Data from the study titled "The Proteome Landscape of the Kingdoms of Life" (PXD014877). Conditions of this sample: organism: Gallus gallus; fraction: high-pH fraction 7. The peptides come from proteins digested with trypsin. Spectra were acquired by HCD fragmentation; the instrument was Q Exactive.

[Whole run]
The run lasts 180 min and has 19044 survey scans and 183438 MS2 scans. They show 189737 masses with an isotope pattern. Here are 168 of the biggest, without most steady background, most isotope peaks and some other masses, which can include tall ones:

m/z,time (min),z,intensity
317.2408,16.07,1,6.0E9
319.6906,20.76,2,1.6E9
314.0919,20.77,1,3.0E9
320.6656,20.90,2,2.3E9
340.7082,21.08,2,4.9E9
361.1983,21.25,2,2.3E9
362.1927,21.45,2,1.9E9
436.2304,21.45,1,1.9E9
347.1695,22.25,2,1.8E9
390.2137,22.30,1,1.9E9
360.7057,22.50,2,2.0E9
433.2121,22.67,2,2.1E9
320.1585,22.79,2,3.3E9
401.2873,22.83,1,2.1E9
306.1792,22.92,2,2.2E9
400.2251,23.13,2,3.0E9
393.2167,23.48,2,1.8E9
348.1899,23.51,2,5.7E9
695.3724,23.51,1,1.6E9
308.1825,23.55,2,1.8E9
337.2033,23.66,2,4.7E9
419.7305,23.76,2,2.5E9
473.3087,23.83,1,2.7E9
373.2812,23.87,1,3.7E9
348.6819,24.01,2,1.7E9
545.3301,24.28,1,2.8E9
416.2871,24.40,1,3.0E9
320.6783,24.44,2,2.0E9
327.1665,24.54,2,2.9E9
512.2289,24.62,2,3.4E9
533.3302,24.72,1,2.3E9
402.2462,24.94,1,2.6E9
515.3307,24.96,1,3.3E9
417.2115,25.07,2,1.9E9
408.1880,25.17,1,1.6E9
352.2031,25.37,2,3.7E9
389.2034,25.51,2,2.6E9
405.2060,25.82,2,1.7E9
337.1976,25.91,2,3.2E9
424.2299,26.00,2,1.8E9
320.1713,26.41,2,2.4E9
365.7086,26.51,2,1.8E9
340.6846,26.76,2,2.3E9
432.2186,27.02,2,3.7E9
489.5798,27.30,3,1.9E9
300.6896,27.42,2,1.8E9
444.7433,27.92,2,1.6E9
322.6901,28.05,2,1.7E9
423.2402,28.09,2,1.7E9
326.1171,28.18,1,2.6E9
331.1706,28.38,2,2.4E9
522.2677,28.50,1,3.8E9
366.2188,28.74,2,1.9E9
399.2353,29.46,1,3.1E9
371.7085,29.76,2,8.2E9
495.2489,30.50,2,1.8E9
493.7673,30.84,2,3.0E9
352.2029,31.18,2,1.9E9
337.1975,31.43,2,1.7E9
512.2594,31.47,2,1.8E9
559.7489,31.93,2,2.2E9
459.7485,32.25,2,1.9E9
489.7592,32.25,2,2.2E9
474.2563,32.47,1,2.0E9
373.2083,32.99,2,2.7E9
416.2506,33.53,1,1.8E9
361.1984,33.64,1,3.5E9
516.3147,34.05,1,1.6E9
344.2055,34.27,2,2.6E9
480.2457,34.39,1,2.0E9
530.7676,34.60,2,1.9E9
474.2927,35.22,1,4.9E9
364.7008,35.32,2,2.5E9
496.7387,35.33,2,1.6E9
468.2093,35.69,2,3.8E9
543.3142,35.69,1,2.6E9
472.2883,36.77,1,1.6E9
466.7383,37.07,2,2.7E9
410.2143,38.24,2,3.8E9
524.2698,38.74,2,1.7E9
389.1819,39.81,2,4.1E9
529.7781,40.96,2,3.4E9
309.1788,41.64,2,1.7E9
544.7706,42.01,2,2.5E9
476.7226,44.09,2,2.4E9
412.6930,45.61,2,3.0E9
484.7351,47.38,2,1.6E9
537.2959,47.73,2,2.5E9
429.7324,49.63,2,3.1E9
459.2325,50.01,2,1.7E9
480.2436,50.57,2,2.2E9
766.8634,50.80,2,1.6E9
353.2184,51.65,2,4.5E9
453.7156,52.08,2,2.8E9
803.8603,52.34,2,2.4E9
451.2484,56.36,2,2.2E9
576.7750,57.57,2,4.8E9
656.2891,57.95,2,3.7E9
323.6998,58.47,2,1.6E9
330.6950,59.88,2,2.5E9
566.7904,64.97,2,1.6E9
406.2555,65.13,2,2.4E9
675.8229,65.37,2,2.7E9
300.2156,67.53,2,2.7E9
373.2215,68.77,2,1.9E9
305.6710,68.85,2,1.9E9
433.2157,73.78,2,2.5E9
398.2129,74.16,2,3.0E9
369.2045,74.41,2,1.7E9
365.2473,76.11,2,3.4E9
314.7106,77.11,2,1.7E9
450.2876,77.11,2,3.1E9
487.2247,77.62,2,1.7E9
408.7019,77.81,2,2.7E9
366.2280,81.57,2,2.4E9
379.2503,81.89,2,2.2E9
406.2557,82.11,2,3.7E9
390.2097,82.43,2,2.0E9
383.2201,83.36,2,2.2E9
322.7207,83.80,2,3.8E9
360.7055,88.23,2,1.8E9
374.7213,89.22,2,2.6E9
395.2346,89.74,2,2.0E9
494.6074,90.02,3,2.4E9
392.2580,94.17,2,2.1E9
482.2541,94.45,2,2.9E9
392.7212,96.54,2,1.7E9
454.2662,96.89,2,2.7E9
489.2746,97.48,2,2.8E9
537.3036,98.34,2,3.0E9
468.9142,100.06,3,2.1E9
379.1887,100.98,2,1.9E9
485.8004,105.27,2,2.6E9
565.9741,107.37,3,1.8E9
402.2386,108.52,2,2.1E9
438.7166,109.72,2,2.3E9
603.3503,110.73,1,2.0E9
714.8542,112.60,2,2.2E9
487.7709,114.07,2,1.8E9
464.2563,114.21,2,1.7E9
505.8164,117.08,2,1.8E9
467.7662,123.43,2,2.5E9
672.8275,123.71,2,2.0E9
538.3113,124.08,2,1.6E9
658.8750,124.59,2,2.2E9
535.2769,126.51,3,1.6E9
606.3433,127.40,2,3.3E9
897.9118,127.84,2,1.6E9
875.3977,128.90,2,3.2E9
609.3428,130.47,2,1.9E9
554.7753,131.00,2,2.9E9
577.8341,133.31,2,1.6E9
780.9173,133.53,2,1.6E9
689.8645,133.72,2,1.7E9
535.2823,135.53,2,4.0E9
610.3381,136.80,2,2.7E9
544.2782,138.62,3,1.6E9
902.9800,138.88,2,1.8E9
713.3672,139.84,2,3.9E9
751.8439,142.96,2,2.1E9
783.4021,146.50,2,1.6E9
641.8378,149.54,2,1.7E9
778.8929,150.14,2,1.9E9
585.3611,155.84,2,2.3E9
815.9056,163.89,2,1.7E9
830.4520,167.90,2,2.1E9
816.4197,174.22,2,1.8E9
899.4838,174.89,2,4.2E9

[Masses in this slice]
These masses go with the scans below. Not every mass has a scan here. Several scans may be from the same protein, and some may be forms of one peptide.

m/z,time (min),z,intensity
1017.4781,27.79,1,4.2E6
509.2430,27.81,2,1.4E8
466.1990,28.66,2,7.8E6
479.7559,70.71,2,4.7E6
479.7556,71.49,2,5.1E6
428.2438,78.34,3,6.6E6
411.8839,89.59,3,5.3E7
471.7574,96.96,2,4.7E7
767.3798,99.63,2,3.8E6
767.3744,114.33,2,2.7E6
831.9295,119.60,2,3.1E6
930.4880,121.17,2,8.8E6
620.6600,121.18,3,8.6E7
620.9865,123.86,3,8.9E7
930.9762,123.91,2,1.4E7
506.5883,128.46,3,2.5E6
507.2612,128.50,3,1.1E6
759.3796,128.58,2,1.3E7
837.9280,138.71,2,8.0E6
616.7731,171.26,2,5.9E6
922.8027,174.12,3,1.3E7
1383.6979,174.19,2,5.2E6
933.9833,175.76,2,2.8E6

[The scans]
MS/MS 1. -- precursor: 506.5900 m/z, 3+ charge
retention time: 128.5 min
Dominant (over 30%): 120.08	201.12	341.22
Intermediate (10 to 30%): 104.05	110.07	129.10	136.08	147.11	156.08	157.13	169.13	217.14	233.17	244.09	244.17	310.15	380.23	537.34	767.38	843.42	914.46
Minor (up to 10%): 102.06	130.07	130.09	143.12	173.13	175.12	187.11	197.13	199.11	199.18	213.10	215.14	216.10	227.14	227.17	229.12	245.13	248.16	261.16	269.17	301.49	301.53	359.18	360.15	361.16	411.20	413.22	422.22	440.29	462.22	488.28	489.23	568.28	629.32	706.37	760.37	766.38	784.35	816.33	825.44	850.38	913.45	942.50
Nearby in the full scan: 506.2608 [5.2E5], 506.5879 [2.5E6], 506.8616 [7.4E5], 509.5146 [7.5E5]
Peptide call: LMNEFTNMPVPPK [confident, 99%]
Peak assignments: [(341.22, "y3"), (120.08, "imm. F"), (104.05, "imm. M"), (129.10, "y1-H2O"), (244.17, "y2"), (537.34, "y5"), (169.13, "internal PV-CO"), (147.11, "y1"), (217.14, "a2"), (244.09, "internal NE"), (197.13, "internal PV"), (130.09, "y1-NH3"), (227.14, "y2-NH3"), (269.17, "y5++"), (102.06, "imm. E"), (359.18, "b3"), (216.10, "internal TN"), (245.13, "b2"), (440.29, "y4"), (850.38, "b7")]

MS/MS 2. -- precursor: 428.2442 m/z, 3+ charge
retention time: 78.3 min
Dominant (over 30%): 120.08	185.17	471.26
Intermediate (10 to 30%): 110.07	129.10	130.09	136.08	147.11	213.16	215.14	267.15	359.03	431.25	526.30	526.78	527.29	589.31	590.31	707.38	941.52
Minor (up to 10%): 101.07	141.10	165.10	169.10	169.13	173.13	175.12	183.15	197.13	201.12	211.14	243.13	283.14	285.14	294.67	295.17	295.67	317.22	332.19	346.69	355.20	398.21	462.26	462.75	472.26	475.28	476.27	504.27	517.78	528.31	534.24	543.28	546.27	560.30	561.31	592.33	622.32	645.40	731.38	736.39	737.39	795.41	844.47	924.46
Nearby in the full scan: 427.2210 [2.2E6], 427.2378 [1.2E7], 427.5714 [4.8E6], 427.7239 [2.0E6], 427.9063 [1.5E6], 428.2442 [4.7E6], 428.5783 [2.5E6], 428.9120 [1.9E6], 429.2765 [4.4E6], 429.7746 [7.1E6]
Peptide call: VIEPLK(+57.02)DFHK [likely, 75%]
Peak assignments: [(120.08, "imm. F"), (185.17, "a2"), (471.26, "y7++"), (526.78, "y8-H2O++"), (110.07, "imm. H"), (147.11, "y1"), (129.10, "y1-H2O"), (941.52, "y7"), (130.09, "y1-NH3"), (215.14, "internal IE-CO"), (267.15, "y2-NH3"), (431.25, "y3"), (213.16, "b2"), (183.15, "internal PL-CO"), (560.30, "b9-NH3++"), (243.13, "internal IE"), (731.38, "y5"), (462.26, "y7-H2O++"), (546.27, "y4"), (462.75, "y7-NH3++"), (285.14, "internal FH"), (844.47, "y6"), (592.33, "y9++"), (795.41, "internal PLK(+57.02)DFH"), (211.14, "internal PL")]

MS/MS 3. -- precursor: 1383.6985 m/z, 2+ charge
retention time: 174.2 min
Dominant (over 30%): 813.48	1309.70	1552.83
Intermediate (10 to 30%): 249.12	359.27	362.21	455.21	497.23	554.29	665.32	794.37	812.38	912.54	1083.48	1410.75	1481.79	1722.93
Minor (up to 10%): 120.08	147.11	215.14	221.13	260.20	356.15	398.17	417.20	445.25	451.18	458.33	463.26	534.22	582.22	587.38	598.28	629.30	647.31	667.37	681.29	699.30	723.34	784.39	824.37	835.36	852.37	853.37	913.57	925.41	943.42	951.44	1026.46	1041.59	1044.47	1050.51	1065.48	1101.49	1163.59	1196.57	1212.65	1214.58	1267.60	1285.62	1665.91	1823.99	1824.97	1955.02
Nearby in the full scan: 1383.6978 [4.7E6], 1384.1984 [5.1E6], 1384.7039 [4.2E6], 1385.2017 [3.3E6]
Peptide call: TFITSDFMTGIAATPGNEVPEEVVLK [confident, 99%]
Peak assignments: [(813.48, "y7"), (1309.70, "y12"), (1552.83, "y15"), (1410.75, "y13"), (1481.79, "y14"), (249.12, "b2"), (554.29, "internal PEEVV"), (497.23, "internal PGNEV"), (794.37, "b7-H2O"), (1083.48, "b10-H2O"), (1722.93, "y17"), (812.38, "b7"), (912.54, "y8"), (455.21, "internal EVPE"), (359.27, "y3"), (665.32, "b6"), (362.21, "b3"), (1101.49, "b10"), (943.42, "b8"), (1823.99, "y18"), (925.41, "b8-H2O"), (667.37, "internal PEEVVL"), (458.33, "y4"), (1214.58, "b11"), (260.20, "y2"), (221.13, "a2"), (356.15, "internal PEE"), (463.26, "b4"), (1026.46, "b9-H2O"), (587.38, "y5"), (1212.65, "y11"), (147.11, "y1"), (1665.91, "y16"), (1044.47, "b9"), (215.14, "internal IT"), (1196.57, "b11-H2O"), (451.18, "internal TSDF"), (1041.59, "y9"), (120.08, "imm. F"), (417.20, "internal ITSD"), (1285.62, "b12"), (398.17, "internal PGNE"), (445.25, "b4-H2O"), (784.39, "a7"), (1955.02, "y19"), (1267.60, "b12-H2O")]

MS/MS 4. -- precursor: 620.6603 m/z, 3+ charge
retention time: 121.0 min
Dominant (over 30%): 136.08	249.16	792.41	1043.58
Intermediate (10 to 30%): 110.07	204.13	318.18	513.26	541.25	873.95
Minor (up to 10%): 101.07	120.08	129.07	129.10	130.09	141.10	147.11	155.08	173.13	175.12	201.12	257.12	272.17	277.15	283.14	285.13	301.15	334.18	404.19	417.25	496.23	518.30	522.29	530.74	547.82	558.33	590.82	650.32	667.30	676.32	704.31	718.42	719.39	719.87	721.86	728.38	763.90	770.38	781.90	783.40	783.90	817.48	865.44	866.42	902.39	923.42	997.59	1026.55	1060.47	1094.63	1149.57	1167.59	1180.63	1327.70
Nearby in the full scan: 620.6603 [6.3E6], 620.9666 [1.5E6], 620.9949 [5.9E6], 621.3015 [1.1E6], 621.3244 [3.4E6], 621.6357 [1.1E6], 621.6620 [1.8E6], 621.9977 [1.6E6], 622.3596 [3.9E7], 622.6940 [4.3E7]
Peptide call: LYGAQFHPEVSLTVNGK [confident, 99%]
Peak assignments: [(136.08, "imm. Y"), (249.16, "a2"), (792.41, "y15++"), (1043.58, "y10"), (873.95, "y16++"), (110.07, "imm. H"), (318.18, "y3"), (204.13, "y2"), (277.15, "b2"), (129.10, "y1-H2O"), (147.11, "y1"), (120.08, "imm. F"), (101.07, "imm. Q"), (590.82, "y11++"), (518.30, "y5"), (1180.63, "y11"), (301.15, "y3-NH3"), (417.25, "y4"), (173.13, "internal SL-CO"), (783.90, "y15-NH3++"), (1026.55, "y10-NH3"), (763.90, "y14++"), (718.42, "y7"), (130.09, "y1-NH3"), (285.13, "internal FH"), (201.12, "internal SL"), (334.18, "b3"), (817.48, "y8"), (728.38, "y13++"), (719.87, "y13-NH3++"), (404.19, "internal GAQF"), (783.40, "y15-H2O++"), (865.44, "y16-NH3++"), (522.29, "y10++"), (129.07, "internal GA"), (1327.70, "y12")]

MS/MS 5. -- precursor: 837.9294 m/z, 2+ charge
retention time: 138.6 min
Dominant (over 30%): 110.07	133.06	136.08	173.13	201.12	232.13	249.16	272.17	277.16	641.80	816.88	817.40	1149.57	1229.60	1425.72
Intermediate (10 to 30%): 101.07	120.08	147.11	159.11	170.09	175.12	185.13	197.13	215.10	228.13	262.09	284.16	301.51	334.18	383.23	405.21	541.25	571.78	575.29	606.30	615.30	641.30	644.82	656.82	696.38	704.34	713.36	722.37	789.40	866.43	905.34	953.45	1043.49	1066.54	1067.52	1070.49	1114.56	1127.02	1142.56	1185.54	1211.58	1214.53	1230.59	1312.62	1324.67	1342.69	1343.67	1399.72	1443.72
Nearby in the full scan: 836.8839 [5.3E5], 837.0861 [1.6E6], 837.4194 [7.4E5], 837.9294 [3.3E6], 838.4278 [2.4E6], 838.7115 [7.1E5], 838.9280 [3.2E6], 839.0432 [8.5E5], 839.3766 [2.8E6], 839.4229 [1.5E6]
Compared with scan 4, this peptide measures about 185.11 Da lighter. The peaks in common include that scan's b2 and b3. Moved by the same mass: scan 4's y3 to 133.06 (y1 here), y4 to 232.13 (y2 here).
Peptide call: LYGAQFHPEVSLTVN [confident, 99%]
Peak assignments: [(133.06, "y1"), (136.08, "imm. Y"), (249.16, "a2"), (232.13, "y2"), (817.40, "b7"), (1425.72, "b13-H2O"), (201.12, "internal SL"), (173.13, "internal SL-CO"), (110.07, "imm. H"), (277.16, "b2"), (1229.60, "b11"), (713.36, "b13-H2O++"), (1142.56, "b10"), (1342.69, "b12"), (1443.72, "b13"), (334.18, "b3"), (789.40, "a7"), (120.08, "imm. F"), (1324.67, "b12-H2O"), (215.10, "y2-NH3"), (1043.49, "b9"), (1211.58, "b11-H2O"), (606.30, "b11-H2O++"), (615.30, "b11++"), (101.07, "imm. Q"), (722.37, "b13++"), (571.78, "b10++"), (405.21, "b4")]

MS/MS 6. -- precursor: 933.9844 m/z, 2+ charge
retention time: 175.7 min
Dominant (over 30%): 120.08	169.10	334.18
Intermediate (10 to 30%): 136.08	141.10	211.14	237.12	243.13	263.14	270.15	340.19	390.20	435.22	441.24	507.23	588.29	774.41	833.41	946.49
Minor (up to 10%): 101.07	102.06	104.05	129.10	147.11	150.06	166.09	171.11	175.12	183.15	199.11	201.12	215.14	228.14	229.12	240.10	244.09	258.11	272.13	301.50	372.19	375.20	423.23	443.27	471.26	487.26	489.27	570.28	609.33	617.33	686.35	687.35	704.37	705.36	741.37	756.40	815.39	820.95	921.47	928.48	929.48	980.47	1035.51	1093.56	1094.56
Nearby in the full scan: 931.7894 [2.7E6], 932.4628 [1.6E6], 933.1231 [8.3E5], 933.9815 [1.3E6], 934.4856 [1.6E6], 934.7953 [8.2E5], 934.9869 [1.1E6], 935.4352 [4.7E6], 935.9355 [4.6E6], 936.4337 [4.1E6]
Peptide call: ELFVQSEIFPLETPAF [confident, 99%]
Peak assignments: [(334.18, "y3"), (169.10, "internal PA"), (120.08, "imm. F"), (141.10, "internal PA-CO"), (435.22, "y4"), (774.41, "y7"), (390.20, "b3"), (340.19, "internal PLE"), (243.13, "b2"), (833.41, "b7"), (211.14, "internal PL"), (946.49, "b8"), (237.12, "y2"), (270.15, "internal TPA"), (183.15, "internal PL-CO"), (756.40, "y7-H2O"), (921.47, "y8"), (372.19, "b3-H2O"), (199.11, "internal TP"), (101.07, "imm. Q"), (617.33, "b5"), (1094.56, "b9 isotope"), (815.39, "b7-H2O"), (686.35, "b6-H2O"), (704.37, "b6"), (1093.56, "b9"), (102.06, "a1"), (215.14, "a2"), (929.48, "b8-H2O isotope"), (489.27, "b4"), (171.11, "internal TP-CO"), (166.09, "y1"), (471.26, "b4-H2O"), (928.48, "b8-H2O"), (487.26, "internal EIFP"), (375.20, "internal FVQ"), (228.14, "internal VQ"), (609.33, "internal PLETPA")]

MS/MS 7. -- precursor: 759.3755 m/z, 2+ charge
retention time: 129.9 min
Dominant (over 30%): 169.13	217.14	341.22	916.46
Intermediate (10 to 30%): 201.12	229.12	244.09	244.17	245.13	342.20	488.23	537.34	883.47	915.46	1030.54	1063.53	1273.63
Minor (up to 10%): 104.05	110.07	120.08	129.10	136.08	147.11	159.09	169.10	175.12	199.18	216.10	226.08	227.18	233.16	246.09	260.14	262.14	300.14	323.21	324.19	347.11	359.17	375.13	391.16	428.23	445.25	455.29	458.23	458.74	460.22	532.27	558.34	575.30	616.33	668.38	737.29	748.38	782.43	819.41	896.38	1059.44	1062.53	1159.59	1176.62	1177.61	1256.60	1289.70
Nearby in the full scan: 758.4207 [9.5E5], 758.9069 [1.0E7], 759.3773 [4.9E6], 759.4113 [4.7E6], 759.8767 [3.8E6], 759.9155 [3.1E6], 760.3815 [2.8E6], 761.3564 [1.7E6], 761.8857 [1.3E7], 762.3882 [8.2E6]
Same neutral mass as scan 1, in a different charge state. Shared peaks include that scan's b2, b3, y1, y2, y3 and y5.
Peptide call: LMNEFTNMPVPPK [confident, 99%]
Peak assignments: [(341.22, "y3"), (217.14, "a2"), (1030.54, "y9"), (883.47, "y8"), (244.17, "y2"), (1273.63, "y11"), (245.13, "b2"), (244.09, "internal NE"), (537.34, "y5"), (120.08, "imm. F"), (324.19, "y3-NH3"), (216.10, "internal TN"), (1159.59, "y10"), (147.11, "y1"), (359.17, "b3"), (129.10, "y1-H2O"), (246.09, "internal MN"), (391.16, "internal NEF"), (782.43, "y7"), (668.38, "y6"), (375.13, "internal MNE"), (226.08, "internal NE-H2O"), (104.05, "imm. M"), (323.21, "y3-H2O")]

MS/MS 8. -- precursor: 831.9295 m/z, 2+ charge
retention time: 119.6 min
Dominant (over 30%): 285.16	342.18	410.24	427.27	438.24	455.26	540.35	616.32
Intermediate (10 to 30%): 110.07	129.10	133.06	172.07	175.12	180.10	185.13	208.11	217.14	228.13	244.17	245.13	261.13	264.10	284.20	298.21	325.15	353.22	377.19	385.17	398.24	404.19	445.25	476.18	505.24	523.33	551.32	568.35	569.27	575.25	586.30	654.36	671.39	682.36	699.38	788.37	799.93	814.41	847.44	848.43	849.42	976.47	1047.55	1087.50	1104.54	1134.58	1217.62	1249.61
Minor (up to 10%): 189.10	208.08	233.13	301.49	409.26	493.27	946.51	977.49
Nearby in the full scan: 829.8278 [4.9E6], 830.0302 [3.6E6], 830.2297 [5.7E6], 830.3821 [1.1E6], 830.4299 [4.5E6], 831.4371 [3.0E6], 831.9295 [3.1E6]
Peptide call: LSGGVDSTVC(+57.02)TALLNR [probable, 90%]
Peak assignments: [(175.12, "y1"), (1249.61, "y11"), (847.44, "y7"), (1134.58, "y10"), (1047.55, "y9"), (946.51, "y8")]

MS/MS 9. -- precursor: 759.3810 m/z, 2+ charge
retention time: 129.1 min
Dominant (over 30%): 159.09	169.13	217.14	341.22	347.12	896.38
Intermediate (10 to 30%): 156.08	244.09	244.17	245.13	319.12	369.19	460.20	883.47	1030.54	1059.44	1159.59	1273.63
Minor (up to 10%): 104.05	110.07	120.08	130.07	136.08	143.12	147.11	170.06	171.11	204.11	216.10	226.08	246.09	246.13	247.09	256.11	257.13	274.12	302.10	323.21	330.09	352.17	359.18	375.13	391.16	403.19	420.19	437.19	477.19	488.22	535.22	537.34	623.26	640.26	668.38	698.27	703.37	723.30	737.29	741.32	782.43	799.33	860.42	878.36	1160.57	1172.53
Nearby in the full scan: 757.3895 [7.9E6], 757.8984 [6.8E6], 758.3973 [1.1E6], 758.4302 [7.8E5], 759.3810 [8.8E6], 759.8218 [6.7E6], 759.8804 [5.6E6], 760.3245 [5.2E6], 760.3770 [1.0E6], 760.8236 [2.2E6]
Same neutral mass as scan 1, in a different charge state. Shared peaks include that scan's b2, b3, y1, y2, y3 and y5.
Peptide call: LMNEFTNMPVPPK [confident, 99%]
Peak assignments: [(341.22, "y3"), (217.14, "a2"), (1030.54, "y9"), (883.47, "y8"), (244.17, "y2"), (1273.63, "y11"), (245.13, "b2"), (244.09, "internal NE"), (1159.59, "y10"), (537.34, "y5"), (216.10, "internal TN"), (359.18, "b3"), (782.43, "y7"), (147.11, "y1"), (391.16, "internal NEF"), (246.09, "internal MN"), (120.08, "imm. F"), (323.21, "y3-H2O"), (226.08, "internal NE-H2O"), (375.13, "internal MNE"), (668.38, "y6"), (488.22, "b4"), (104.05, "imm. M")]

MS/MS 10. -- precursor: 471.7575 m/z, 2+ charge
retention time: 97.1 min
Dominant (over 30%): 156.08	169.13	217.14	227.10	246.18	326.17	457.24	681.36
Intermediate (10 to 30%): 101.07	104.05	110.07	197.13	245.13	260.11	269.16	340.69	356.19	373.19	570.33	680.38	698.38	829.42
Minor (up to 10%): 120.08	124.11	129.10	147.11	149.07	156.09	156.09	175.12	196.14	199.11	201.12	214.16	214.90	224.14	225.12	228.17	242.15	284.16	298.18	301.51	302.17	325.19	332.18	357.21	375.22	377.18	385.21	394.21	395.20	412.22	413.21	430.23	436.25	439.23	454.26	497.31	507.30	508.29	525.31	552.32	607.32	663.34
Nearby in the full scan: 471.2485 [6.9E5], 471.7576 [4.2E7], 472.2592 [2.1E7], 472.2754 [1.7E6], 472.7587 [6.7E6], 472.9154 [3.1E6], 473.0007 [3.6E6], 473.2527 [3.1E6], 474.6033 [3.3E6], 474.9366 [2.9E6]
Peptide call: LMQITSLH [confident, 99%]
Peak assignments: [(156.08, "y1"), (217.14, "a2"), (457.24, "y4"), (681.36, "y6-NH3"), (570.33, "y5"), (101.07, "imm. Q"), (340.69, "y6-H2O++"), (110.07, "imm. H"), (698.38, "y6"), (356.19, "y3"), (269.16, "y2"), (104.05, "imm. M"), (260.11, "internal MQ"), (680.38, "y6-H2O"), (245.13, "b2"), (829.42, "y7"), (373.19, "b3"), (284.16, "internal ITS-H2O"), (214.16, "internal QI-CO"), (242.15, "internal QI"), (430.23, "internal QITS"), (439.23, "y4-H2O"), (302.17, "internal ITS"), (552.32, "y5-H2O"), (201.12, "internal SL")]

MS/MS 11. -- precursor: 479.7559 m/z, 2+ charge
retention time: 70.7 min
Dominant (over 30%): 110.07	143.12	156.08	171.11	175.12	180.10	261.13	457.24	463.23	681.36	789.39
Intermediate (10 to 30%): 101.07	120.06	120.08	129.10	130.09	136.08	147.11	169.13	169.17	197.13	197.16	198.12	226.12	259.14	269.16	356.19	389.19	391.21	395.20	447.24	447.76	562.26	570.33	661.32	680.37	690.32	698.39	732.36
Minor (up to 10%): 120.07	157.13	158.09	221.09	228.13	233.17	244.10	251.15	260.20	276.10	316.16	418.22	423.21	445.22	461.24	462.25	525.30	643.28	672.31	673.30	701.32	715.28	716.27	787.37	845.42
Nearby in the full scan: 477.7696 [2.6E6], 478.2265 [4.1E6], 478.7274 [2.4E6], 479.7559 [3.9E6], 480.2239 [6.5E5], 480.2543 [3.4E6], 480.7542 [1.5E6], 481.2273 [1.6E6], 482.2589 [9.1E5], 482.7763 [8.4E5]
Relative to scan 10, the neutral mass is about 16.00 Da heavier. Recurring here: that scan's y1, y2, y3, y4, y5 and y6. Moved by the same mass: scan 10's b2 to 261.13, b3 to 389.19, y7 to 845.42.
Peptide call: LM(+15.99)QITSLH [confident, 99%]
Peak assignments: [(156.08, "y1"), (110.07, "imm. H"), (457.24, "y4"), (681.36, "y6-NH3"), (261.13, "b2"), (197.13, "b2-CH4SO"), (570.33, "y5"), (698.39, "y6"), (101.07, "imm. Q"), (389.19, "b3"), (356.19, "y3"), (447.76, "prec-CH4SO++"), (391.21, "y7-CH4SO++"), (269.16, "y2"), (680.37, "y6-H2O"), (251.15, "y2-H2O"), (845.42, "y7"), (423.21, "y7++")]

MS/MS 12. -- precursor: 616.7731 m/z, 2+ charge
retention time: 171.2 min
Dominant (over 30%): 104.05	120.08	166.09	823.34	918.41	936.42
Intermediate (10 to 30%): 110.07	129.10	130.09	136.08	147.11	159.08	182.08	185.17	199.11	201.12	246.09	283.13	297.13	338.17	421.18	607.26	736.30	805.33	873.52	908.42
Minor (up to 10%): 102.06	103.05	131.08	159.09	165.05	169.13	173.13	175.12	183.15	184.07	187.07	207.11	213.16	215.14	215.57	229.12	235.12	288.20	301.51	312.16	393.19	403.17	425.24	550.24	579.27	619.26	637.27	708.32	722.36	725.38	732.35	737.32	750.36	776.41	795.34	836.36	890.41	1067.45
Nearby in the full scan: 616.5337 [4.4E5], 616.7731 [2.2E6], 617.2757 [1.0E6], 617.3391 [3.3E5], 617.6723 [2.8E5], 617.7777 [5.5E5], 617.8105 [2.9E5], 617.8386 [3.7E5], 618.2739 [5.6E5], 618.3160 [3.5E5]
Peptide call: DAPHWESLMF [confident, 99%]
Peak assignments: [(120.08, "imm. F"), (104.05, "imm. M"), (166.09, "y1"), (918.41, "b8-H2O"), (823.34, "b7"), (936.42, "b8"), (297.13, "y2"), (805.33, "b7-H2O"), (201.12, "internal SL"), (736.30, "b6"), (110.07, "imm. H"), (908.42, "a8"), (421.18, "b4"), (607.26, "b5"), (159.08, "a2"), (235.12, "internal PH"), (579.27, "a5"), (1067.45, "b9"), (750.36, "internal PHWESL"), (159.09, "imm. W"), (550.24, "internal PHWE"), (637.27, "internal PHWES"), (173.13, "internal SL-CO"), (187.07, "b2"), (403.17, "b4-H2O"), (102.06, "imm. E"), (795.34, "a7"), (393.19, "a4")]

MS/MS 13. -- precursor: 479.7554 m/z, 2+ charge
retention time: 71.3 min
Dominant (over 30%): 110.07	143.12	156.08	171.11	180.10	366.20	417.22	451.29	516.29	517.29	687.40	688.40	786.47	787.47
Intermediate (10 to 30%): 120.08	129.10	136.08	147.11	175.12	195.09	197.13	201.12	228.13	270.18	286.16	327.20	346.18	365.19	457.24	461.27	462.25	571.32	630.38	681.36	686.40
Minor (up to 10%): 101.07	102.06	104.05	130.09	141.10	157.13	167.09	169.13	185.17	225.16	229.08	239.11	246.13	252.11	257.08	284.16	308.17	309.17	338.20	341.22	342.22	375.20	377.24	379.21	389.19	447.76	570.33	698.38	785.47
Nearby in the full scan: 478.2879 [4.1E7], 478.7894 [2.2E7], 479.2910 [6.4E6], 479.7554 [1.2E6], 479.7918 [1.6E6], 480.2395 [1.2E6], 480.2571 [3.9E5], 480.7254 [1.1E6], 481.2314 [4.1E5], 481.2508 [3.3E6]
The same precursor as scan 11. The peaks in common include that scan's b3, y1, y4, y5 and y6.
Peptide call: LM(+15.99)QITSLH [possible, 60%]
Peak assignments: [(110.07, "imm. H"), (156.08, "y1"), (457.24, "y4"), (681.36, "y6-NH3"), (197.13, "b2-CH4SO"), (104.05, "imm. M"), (698.38, "y6"), (389.19, "b3"), (570.33, "y5"), (447.76, "prec-CH4SO++"), (101.07, "imm. Q")]

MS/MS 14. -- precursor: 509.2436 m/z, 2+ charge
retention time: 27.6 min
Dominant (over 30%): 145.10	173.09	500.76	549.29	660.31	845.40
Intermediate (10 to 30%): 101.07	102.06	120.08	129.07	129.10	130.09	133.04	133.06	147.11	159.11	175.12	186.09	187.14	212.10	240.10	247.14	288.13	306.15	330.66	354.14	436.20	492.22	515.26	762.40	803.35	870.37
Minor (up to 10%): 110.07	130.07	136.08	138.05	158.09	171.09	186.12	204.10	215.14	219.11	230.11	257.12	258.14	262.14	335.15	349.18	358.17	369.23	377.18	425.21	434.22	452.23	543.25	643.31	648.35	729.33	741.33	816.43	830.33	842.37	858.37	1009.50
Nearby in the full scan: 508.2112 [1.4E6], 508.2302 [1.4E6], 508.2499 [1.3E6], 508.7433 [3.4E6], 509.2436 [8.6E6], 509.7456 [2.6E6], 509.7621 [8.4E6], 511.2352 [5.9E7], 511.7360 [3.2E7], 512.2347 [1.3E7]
Peptide call: TAGQPEVC(+57.02)R [confident, 99%]
Peak assignments: [(660.31, "y5"), (173.09, "b2"), (145.10, "a2"), (845.40, "y7"), (175.12, "y1"), (101.07, "imm. Q"), (330.66, "y5++"), (133.04, "imm. C(cam)"), (102.06, "imm. E"), (212.10, "b3-H2O"), (230.11, "b3"), (434.22, "y3"), (257.12, "internal AGQ"), (335.15, "y2"), (358.17, "b4"), (158.09, "y1-NH3")]

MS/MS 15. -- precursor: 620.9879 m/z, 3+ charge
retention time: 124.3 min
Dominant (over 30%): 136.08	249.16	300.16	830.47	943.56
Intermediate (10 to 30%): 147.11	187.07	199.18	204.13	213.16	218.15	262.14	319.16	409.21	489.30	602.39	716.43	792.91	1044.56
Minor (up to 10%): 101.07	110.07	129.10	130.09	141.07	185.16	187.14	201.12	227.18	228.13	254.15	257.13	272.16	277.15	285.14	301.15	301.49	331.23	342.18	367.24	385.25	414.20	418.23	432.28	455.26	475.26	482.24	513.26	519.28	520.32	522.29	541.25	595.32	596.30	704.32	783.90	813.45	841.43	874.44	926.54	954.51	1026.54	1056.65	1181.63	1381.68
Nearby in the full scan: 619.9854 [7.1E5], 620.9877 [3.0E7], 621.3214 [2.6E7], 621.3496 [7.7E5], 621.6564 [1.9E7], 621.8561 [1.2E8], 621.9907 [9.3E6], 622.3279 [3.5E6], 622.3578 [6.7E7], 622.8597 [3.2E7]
Compared with scan 4, this peptide measures about 0.98 Da heavier. The peaks in common include scan 4's b2, y1 and y2. Shifted by that mass: that scan's y3 to 319.16, y4 to 418.23, y5 to 519.28, y10 to 1044.56, y11 to 1181.63.
Peptide call: LYGAQFHPEVSLTVN(+0.98)GK [confident, 99%]
Peak assignments: [(136.08, "imm. Y"), (249.16, "a2"), (409.21, "b7++"), (319.16, "y3"), (792.91, "y15++"), (204.13, "y2"), (1044.56, "y10"), (147.11, "y1"), (129.10, "y1-H2O"), (874.44, "y16++"), (130.09, "y1-NH3"), (277.15, "b2"), (110.07, "imm. H"), (257.13, "internal GAQ"), (1026.54, "y10-H2O"), (418.23, "y4"), (783.90, "y15-H2O++"), (519.28, "y5"), (1181.63, "y11"), (101.07, "imm. Q"), (301.15, "y3-H2O")]

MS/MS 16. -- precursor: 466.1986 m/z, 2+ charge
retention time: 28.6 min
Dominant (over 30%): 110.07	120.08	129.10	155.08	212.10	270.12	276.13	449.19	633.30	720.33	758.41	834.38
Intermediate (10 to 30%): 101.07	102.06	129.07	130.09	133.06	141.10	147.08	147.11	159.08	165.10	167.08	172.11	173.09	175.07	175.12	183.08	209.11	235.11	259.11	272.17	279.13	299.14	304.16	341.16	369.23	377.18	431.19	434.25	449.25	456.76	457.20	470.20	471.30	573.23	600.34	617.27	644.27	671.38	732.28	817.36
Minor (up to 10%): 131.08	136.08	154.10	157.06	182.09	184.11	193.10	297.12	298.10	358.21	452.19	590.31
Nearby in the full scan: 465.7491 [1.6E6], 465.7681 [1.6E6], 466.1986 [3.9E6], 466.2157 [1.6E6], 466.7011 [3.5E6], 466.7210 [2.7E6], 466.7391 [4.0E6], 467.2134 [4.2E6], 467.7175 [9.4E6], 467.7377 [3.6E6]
Peptide call: QADFEAHN [confident, 99%]
Peak assignments: [(120.08, "imm. F"), (110.07, "imm. H"), (270.12, "y2"), (341.16, "y3"), (644.27, "b6-H2O"), (470.20, "y4"), (102.06, "imm. E"), (573.23, "b5-H2O"), (183.08, "b2-NH3"), (133.06, "y1"), (101.07, "a1"), (617.27, "y5"), (172.11, "a2"), (297.12, "b3-H2O"), (298.10, "b3-NH3"), (452.19, "y4-H2O"), (182.09, "b2-H2O")]

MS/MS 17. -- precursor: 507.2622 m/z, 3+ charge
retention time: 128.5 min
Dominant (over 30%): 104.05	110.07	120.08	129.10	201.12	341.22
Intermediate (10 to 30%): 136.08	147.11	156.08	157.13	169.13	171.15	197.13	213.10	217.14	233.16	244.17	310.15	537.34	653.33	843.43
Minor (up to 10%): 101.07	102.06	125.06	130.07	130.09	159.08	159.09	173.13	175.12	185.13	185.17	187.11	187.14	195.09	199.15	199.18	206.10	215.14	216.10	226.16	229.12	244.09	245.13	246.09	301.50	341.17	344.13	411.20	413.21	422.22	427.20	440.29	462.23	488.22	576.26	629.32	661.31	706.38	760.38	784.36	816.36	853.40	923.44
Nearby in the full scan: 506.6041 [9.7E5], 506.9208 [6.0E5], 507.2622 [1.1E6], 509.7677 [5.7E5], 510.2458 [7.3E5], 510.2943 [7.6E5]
Peptide call: LMNEFTNMPVPPK isolated at M+2 [probable, 85%]
Peak assignments: [(341.22, "y3"), (120.08, "imm. F"), (104.05, "imm. M"), (129.10, "y1-H2O"), (537.34, "y5"), (244.17, "y2"), (147.11, "y1"), (217.14, "a2"), (102.06, "imm. E"), (130.09, "y1-NH3"), (226.16, "y2-H2O"), (488.22, "b4"), (440.29, "y4"), (245.13, "b2")]

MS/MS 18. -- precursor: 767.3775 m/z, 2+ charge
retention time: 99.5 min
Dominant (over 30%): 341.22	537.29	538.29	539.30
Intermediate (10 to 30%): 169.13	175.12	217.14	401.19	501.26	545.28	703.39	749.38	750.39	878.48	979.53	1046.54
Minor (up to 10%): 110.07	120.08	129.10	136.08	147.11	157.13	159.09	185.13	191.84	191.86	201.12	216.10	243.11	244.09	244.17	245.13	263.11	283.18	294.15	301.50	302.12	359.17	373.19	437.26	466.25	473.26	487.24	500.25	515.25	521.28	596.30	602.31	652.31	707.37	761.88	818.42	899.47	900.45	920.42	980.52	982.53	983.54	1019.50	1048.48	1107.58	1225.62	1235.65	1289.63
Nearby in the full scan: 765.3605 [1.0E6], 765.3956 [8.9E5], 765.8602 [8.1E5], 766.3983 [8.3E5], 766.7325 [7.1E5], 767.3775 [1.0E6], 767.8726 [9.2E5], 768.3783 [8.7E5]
Compared with scan 1, the neutral mass is about 15.99 Da heavier. The peaks in common include scan 1's b2, b3, y1, y2 and y3.
Peptide call: LMNEFTNM(+15.99)PVPPK [confident, 99%]
Peak assignments: [(341.22, "y3"), (217.14, "a2"), (1046.54, "y9"), (244.17, "y2"), (129.10, "y1-H2O"), (899.47, "y8"), (147.11, "y1"), (1289.63, "y11"), (1225.62, "y11-CH4SO"), (359.17, "b3"), (245.13, "b2"), (983.54, "y9-CH4SO isotope"), (120.08, "imm. F"), (982.53, "y9-CH4SO")]

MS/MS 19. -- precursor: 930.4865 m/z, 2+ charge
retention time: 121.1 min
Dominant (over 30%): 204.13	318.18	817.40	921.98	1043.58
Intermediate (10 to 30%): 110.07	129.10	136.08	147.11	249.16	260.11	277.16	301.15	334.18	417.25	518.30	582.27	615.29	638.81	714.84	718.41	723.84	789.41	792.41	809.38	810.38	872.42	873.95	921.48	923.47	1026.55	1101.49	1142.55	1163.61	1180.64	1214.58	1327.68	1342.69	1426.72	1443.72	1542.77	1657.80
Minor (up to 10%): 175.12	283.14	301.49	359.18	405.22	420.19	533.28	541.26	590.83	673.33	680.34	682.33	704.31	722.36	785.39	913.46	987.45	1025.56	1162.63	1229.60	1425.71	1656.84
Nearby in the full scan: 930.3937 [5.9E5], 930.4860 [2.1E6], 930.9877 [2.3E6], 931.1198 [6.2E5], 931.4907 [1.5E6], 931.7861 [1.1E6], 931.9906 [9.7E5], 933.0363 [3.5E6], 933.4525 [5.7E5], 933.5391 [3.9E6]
Same neutral mass as scan 4, at another charge and at about the same time. Recurring here: that scan's y5, y7, y10, y11, y11++, y12, y15++ and y16++.
Peptide call: LYGAQFHPEVSLTVNGK [confident, 99%]
Peak assignments: [(1043.58, "y10"), (318.18, "y3"), (817.40, "b7"), (204.13, "y2"), (921.98, "prec-NH3++"), (789.41, "a7"), (1180.64, "y11"), (792.41, "y15++"), (301.15, "y3-NH3"), (249.16, "a2"), (417.25, "y4"), (518.30, "y5"), (1327.68, "y12"), (129.10, "y1-H2O"), (1443.72, "b13"), (136.08, "imm. Y"), (1026.55, "y10-NH3"), (334.18, "b3"), (147.11, "y1"), (718.41, "y7"), (921.48, "prec-H2O++"), (277.16, "b2"), (1142.55, "b10"), (110.07, "imm. H"), (1163.61, "y11-NH3"), (1426.72, "b13-NH3"), (615.29, "b11++"), (1342.69, "b12"), (1542.77, "b14"), (873.95, "y16++"), (1656.84, "b15"), (680.34, "b6"), (1425.71, "b13-H2O"), (1229.60, "b11"), (420.19, "internal YGAQ"), (1162.63, "y11-H2O"), (533.28, "b5"), (722.36, "b13++"), (590.83, "y11++"), (1025.56, "y10-H2O"), (405.22, "b4")]

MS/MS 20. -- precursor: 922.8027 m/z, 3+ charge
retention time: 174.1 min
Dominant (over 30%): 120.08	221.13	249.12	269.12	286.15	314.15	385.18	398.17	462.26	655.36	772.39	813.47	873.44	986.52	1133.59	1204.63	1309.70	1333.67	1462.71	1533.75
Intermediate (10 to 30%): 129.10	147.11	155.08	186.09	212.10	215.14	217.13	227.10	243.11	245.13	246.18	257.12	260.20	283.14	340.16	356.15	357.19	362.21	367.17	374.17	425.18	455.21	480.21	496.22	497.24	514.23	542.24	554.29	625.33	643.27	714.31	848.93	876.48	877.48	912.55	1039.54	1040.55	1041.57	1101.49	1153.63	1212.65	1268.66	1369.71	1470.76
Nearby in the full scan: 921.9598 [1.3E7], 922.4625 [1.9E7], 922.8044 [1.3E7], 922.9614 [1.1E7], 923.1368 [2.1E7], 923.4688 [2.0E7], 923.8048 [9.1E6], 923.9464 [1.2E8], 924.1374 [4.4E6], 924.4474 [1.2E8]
The same neutral mass as scan 3, at another charge and at about the same time. Recurring here: that scan's b3, b10, y1, y2, y7, y8, y11 and y12.
Peptide call: TFITSDFMTGIAATPGNEVPEEVVLK [probable, 90%]
Peak assignments: [(813.47, "y7"), (249.12, "b2"), (221.13, "a2"), (1309.70, "y12"), (655.36, "y12++"), (269.12, "internal PGN"), (398.17, "internal PGNE"), (120.08, "imm. F"), (497.24, "internal PGNEV"), (147.11, "y1"), (362.21, "b3"), (912.55, "y8"), (455.21, "internal EVPE"), (260.20, "y2"), (1101.49, "b10"), (356.15, "internal PEE"), (129.10, "y1-H2O"), (1212.65, "y11")]

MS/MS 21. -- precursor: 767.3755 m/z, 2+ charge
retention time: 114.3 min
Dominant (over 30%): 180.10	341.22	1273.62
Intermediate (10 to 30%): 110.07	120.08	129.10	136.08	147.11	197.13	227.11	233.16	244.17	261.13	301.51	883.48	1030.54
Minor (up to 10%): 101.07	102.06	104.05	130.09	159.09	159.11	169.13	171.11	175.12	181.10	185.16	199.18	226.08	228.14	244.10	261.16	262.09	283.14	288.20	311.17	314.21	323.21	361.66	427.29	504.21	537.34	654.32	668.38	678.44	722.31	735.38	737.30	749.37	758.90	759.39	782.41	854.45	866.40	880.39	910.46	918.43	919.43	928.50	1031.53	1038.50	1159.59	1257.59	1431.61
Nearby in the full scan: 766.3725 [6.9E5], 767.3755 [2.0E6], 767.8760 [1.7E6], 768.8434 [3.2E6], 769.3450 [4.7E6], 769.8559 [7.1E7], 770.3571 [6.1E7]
The same precursor as scan 18, but 15 min later. A modification may sit on another residue here, which would move the fragments between the two sites. The peaks in common include that scan's y1, y2 and y3.
Peptide call: LM(+15.99)NEFTNMPVPPK [confident, 99%]
Peak assignments: [(341.22, "y3"), (1273.62, "y11"), (120.08, "imm. F"), (244.17, "y2"), (261.13, "b2"), (1030.54, "y9"), (883.48, "y8"), (147.11, "y1"), (129.10, "y1-H2O"), (197.13, "b2-CH4SO"), (1159.59, "y10"), (130.09, "y1-NH3"), (537.34, "y5"), (668.38, "y6"), (504.21, "b4"), (735.38, "prec-CH4SO++"), (782.41, "y7"), (311.17, "b3-CH4SO"), (323.21, "y3-H2O"), (262.09, "internal M(+15.99)N"), (102.06, "imm. E"), (104.05, "imm. M")]

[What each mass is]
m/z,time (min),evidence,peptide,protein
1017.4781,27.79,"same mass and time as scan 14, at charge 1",TAGQPEVC(+57.02)R,USP10
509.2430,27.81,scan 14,TAGQPEVC(+57.02)R,USP10
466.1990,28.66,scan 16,QADFEAHN,GMPS
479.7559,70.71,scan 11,LM(+15.99)QITSLH,GMPS
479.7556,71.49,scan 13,LM(+15.99)QITSLH (uncertain),"GMPS, if the peptide is right"
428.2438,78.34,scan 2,VIEPLK(+57.02)DFHK (uncertain),"GMPS, if the peptide is right"
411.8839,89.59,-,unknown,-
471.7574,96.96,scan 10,LMQITSLH,GMPS
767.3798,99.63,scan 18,LMNEFTNM(+15.99)PVPPK,USP10
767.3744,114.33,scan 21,LM(+15.99)NEFTNMPVPPK,USP10
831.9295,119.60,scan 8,LSGGVDSTVC(+57.02)TALLNR,GMPS
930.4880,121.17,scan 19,LYGAQFHPEVSLTVNGK,GMPS
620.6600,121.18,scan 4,LYGAQFHPEVSLTVNGK,GMPS
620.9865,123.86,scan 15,LYGAQFHPEVSLTVN(+0.98)GK,GMPS
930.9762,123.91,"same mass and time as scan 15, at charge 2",LYGAQFHPEVSLTVN(+0.98)GK,GMPS
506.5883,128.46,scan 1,LMNEFTNMPVPPK,USP10
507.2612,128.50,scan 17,LMNEFTNMPVPPK isolated at M+2,USP10
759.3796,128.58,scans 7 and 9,LMNEFTNMPVPPK,USP10
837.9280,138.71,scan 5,LYGAQFHPEVSLTVN,GMPS
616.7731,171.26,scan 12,DAPHWESLMF,GMPS
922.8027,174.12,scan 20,TFITSDFMTGIAATPGNEVPEEVVLK,GMPS
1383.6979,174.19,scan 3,TFITSDFMTGIAATPGNEVPEEVVLK,GMPS
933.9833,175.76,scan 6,ELFVQSEIFPLETPAF,GMPS

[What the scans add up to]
- Scans 1, 7, 9, 14, 17, 18 and 21: 2 peptides of Ubiquitin carboxyl-terminal hydrolase 10 (USP10, Q5ZJN4). These scans cover residues 223-231 and 454-466 of its 785 residues.
- Scans 3, 4, 5, 6, 8, 10, 11, 12, 15, 16, 19 and 20: 8 peptides of GMP synthase [glutamine-hydrolyzing] (GMPS, F1NAQ8). These scans cover residues 113-128, 250-266, 309-324, 564-571, 602-611, 656-663 and 705-730 of its 759 residues. Scans 2 and 13 may belong here too.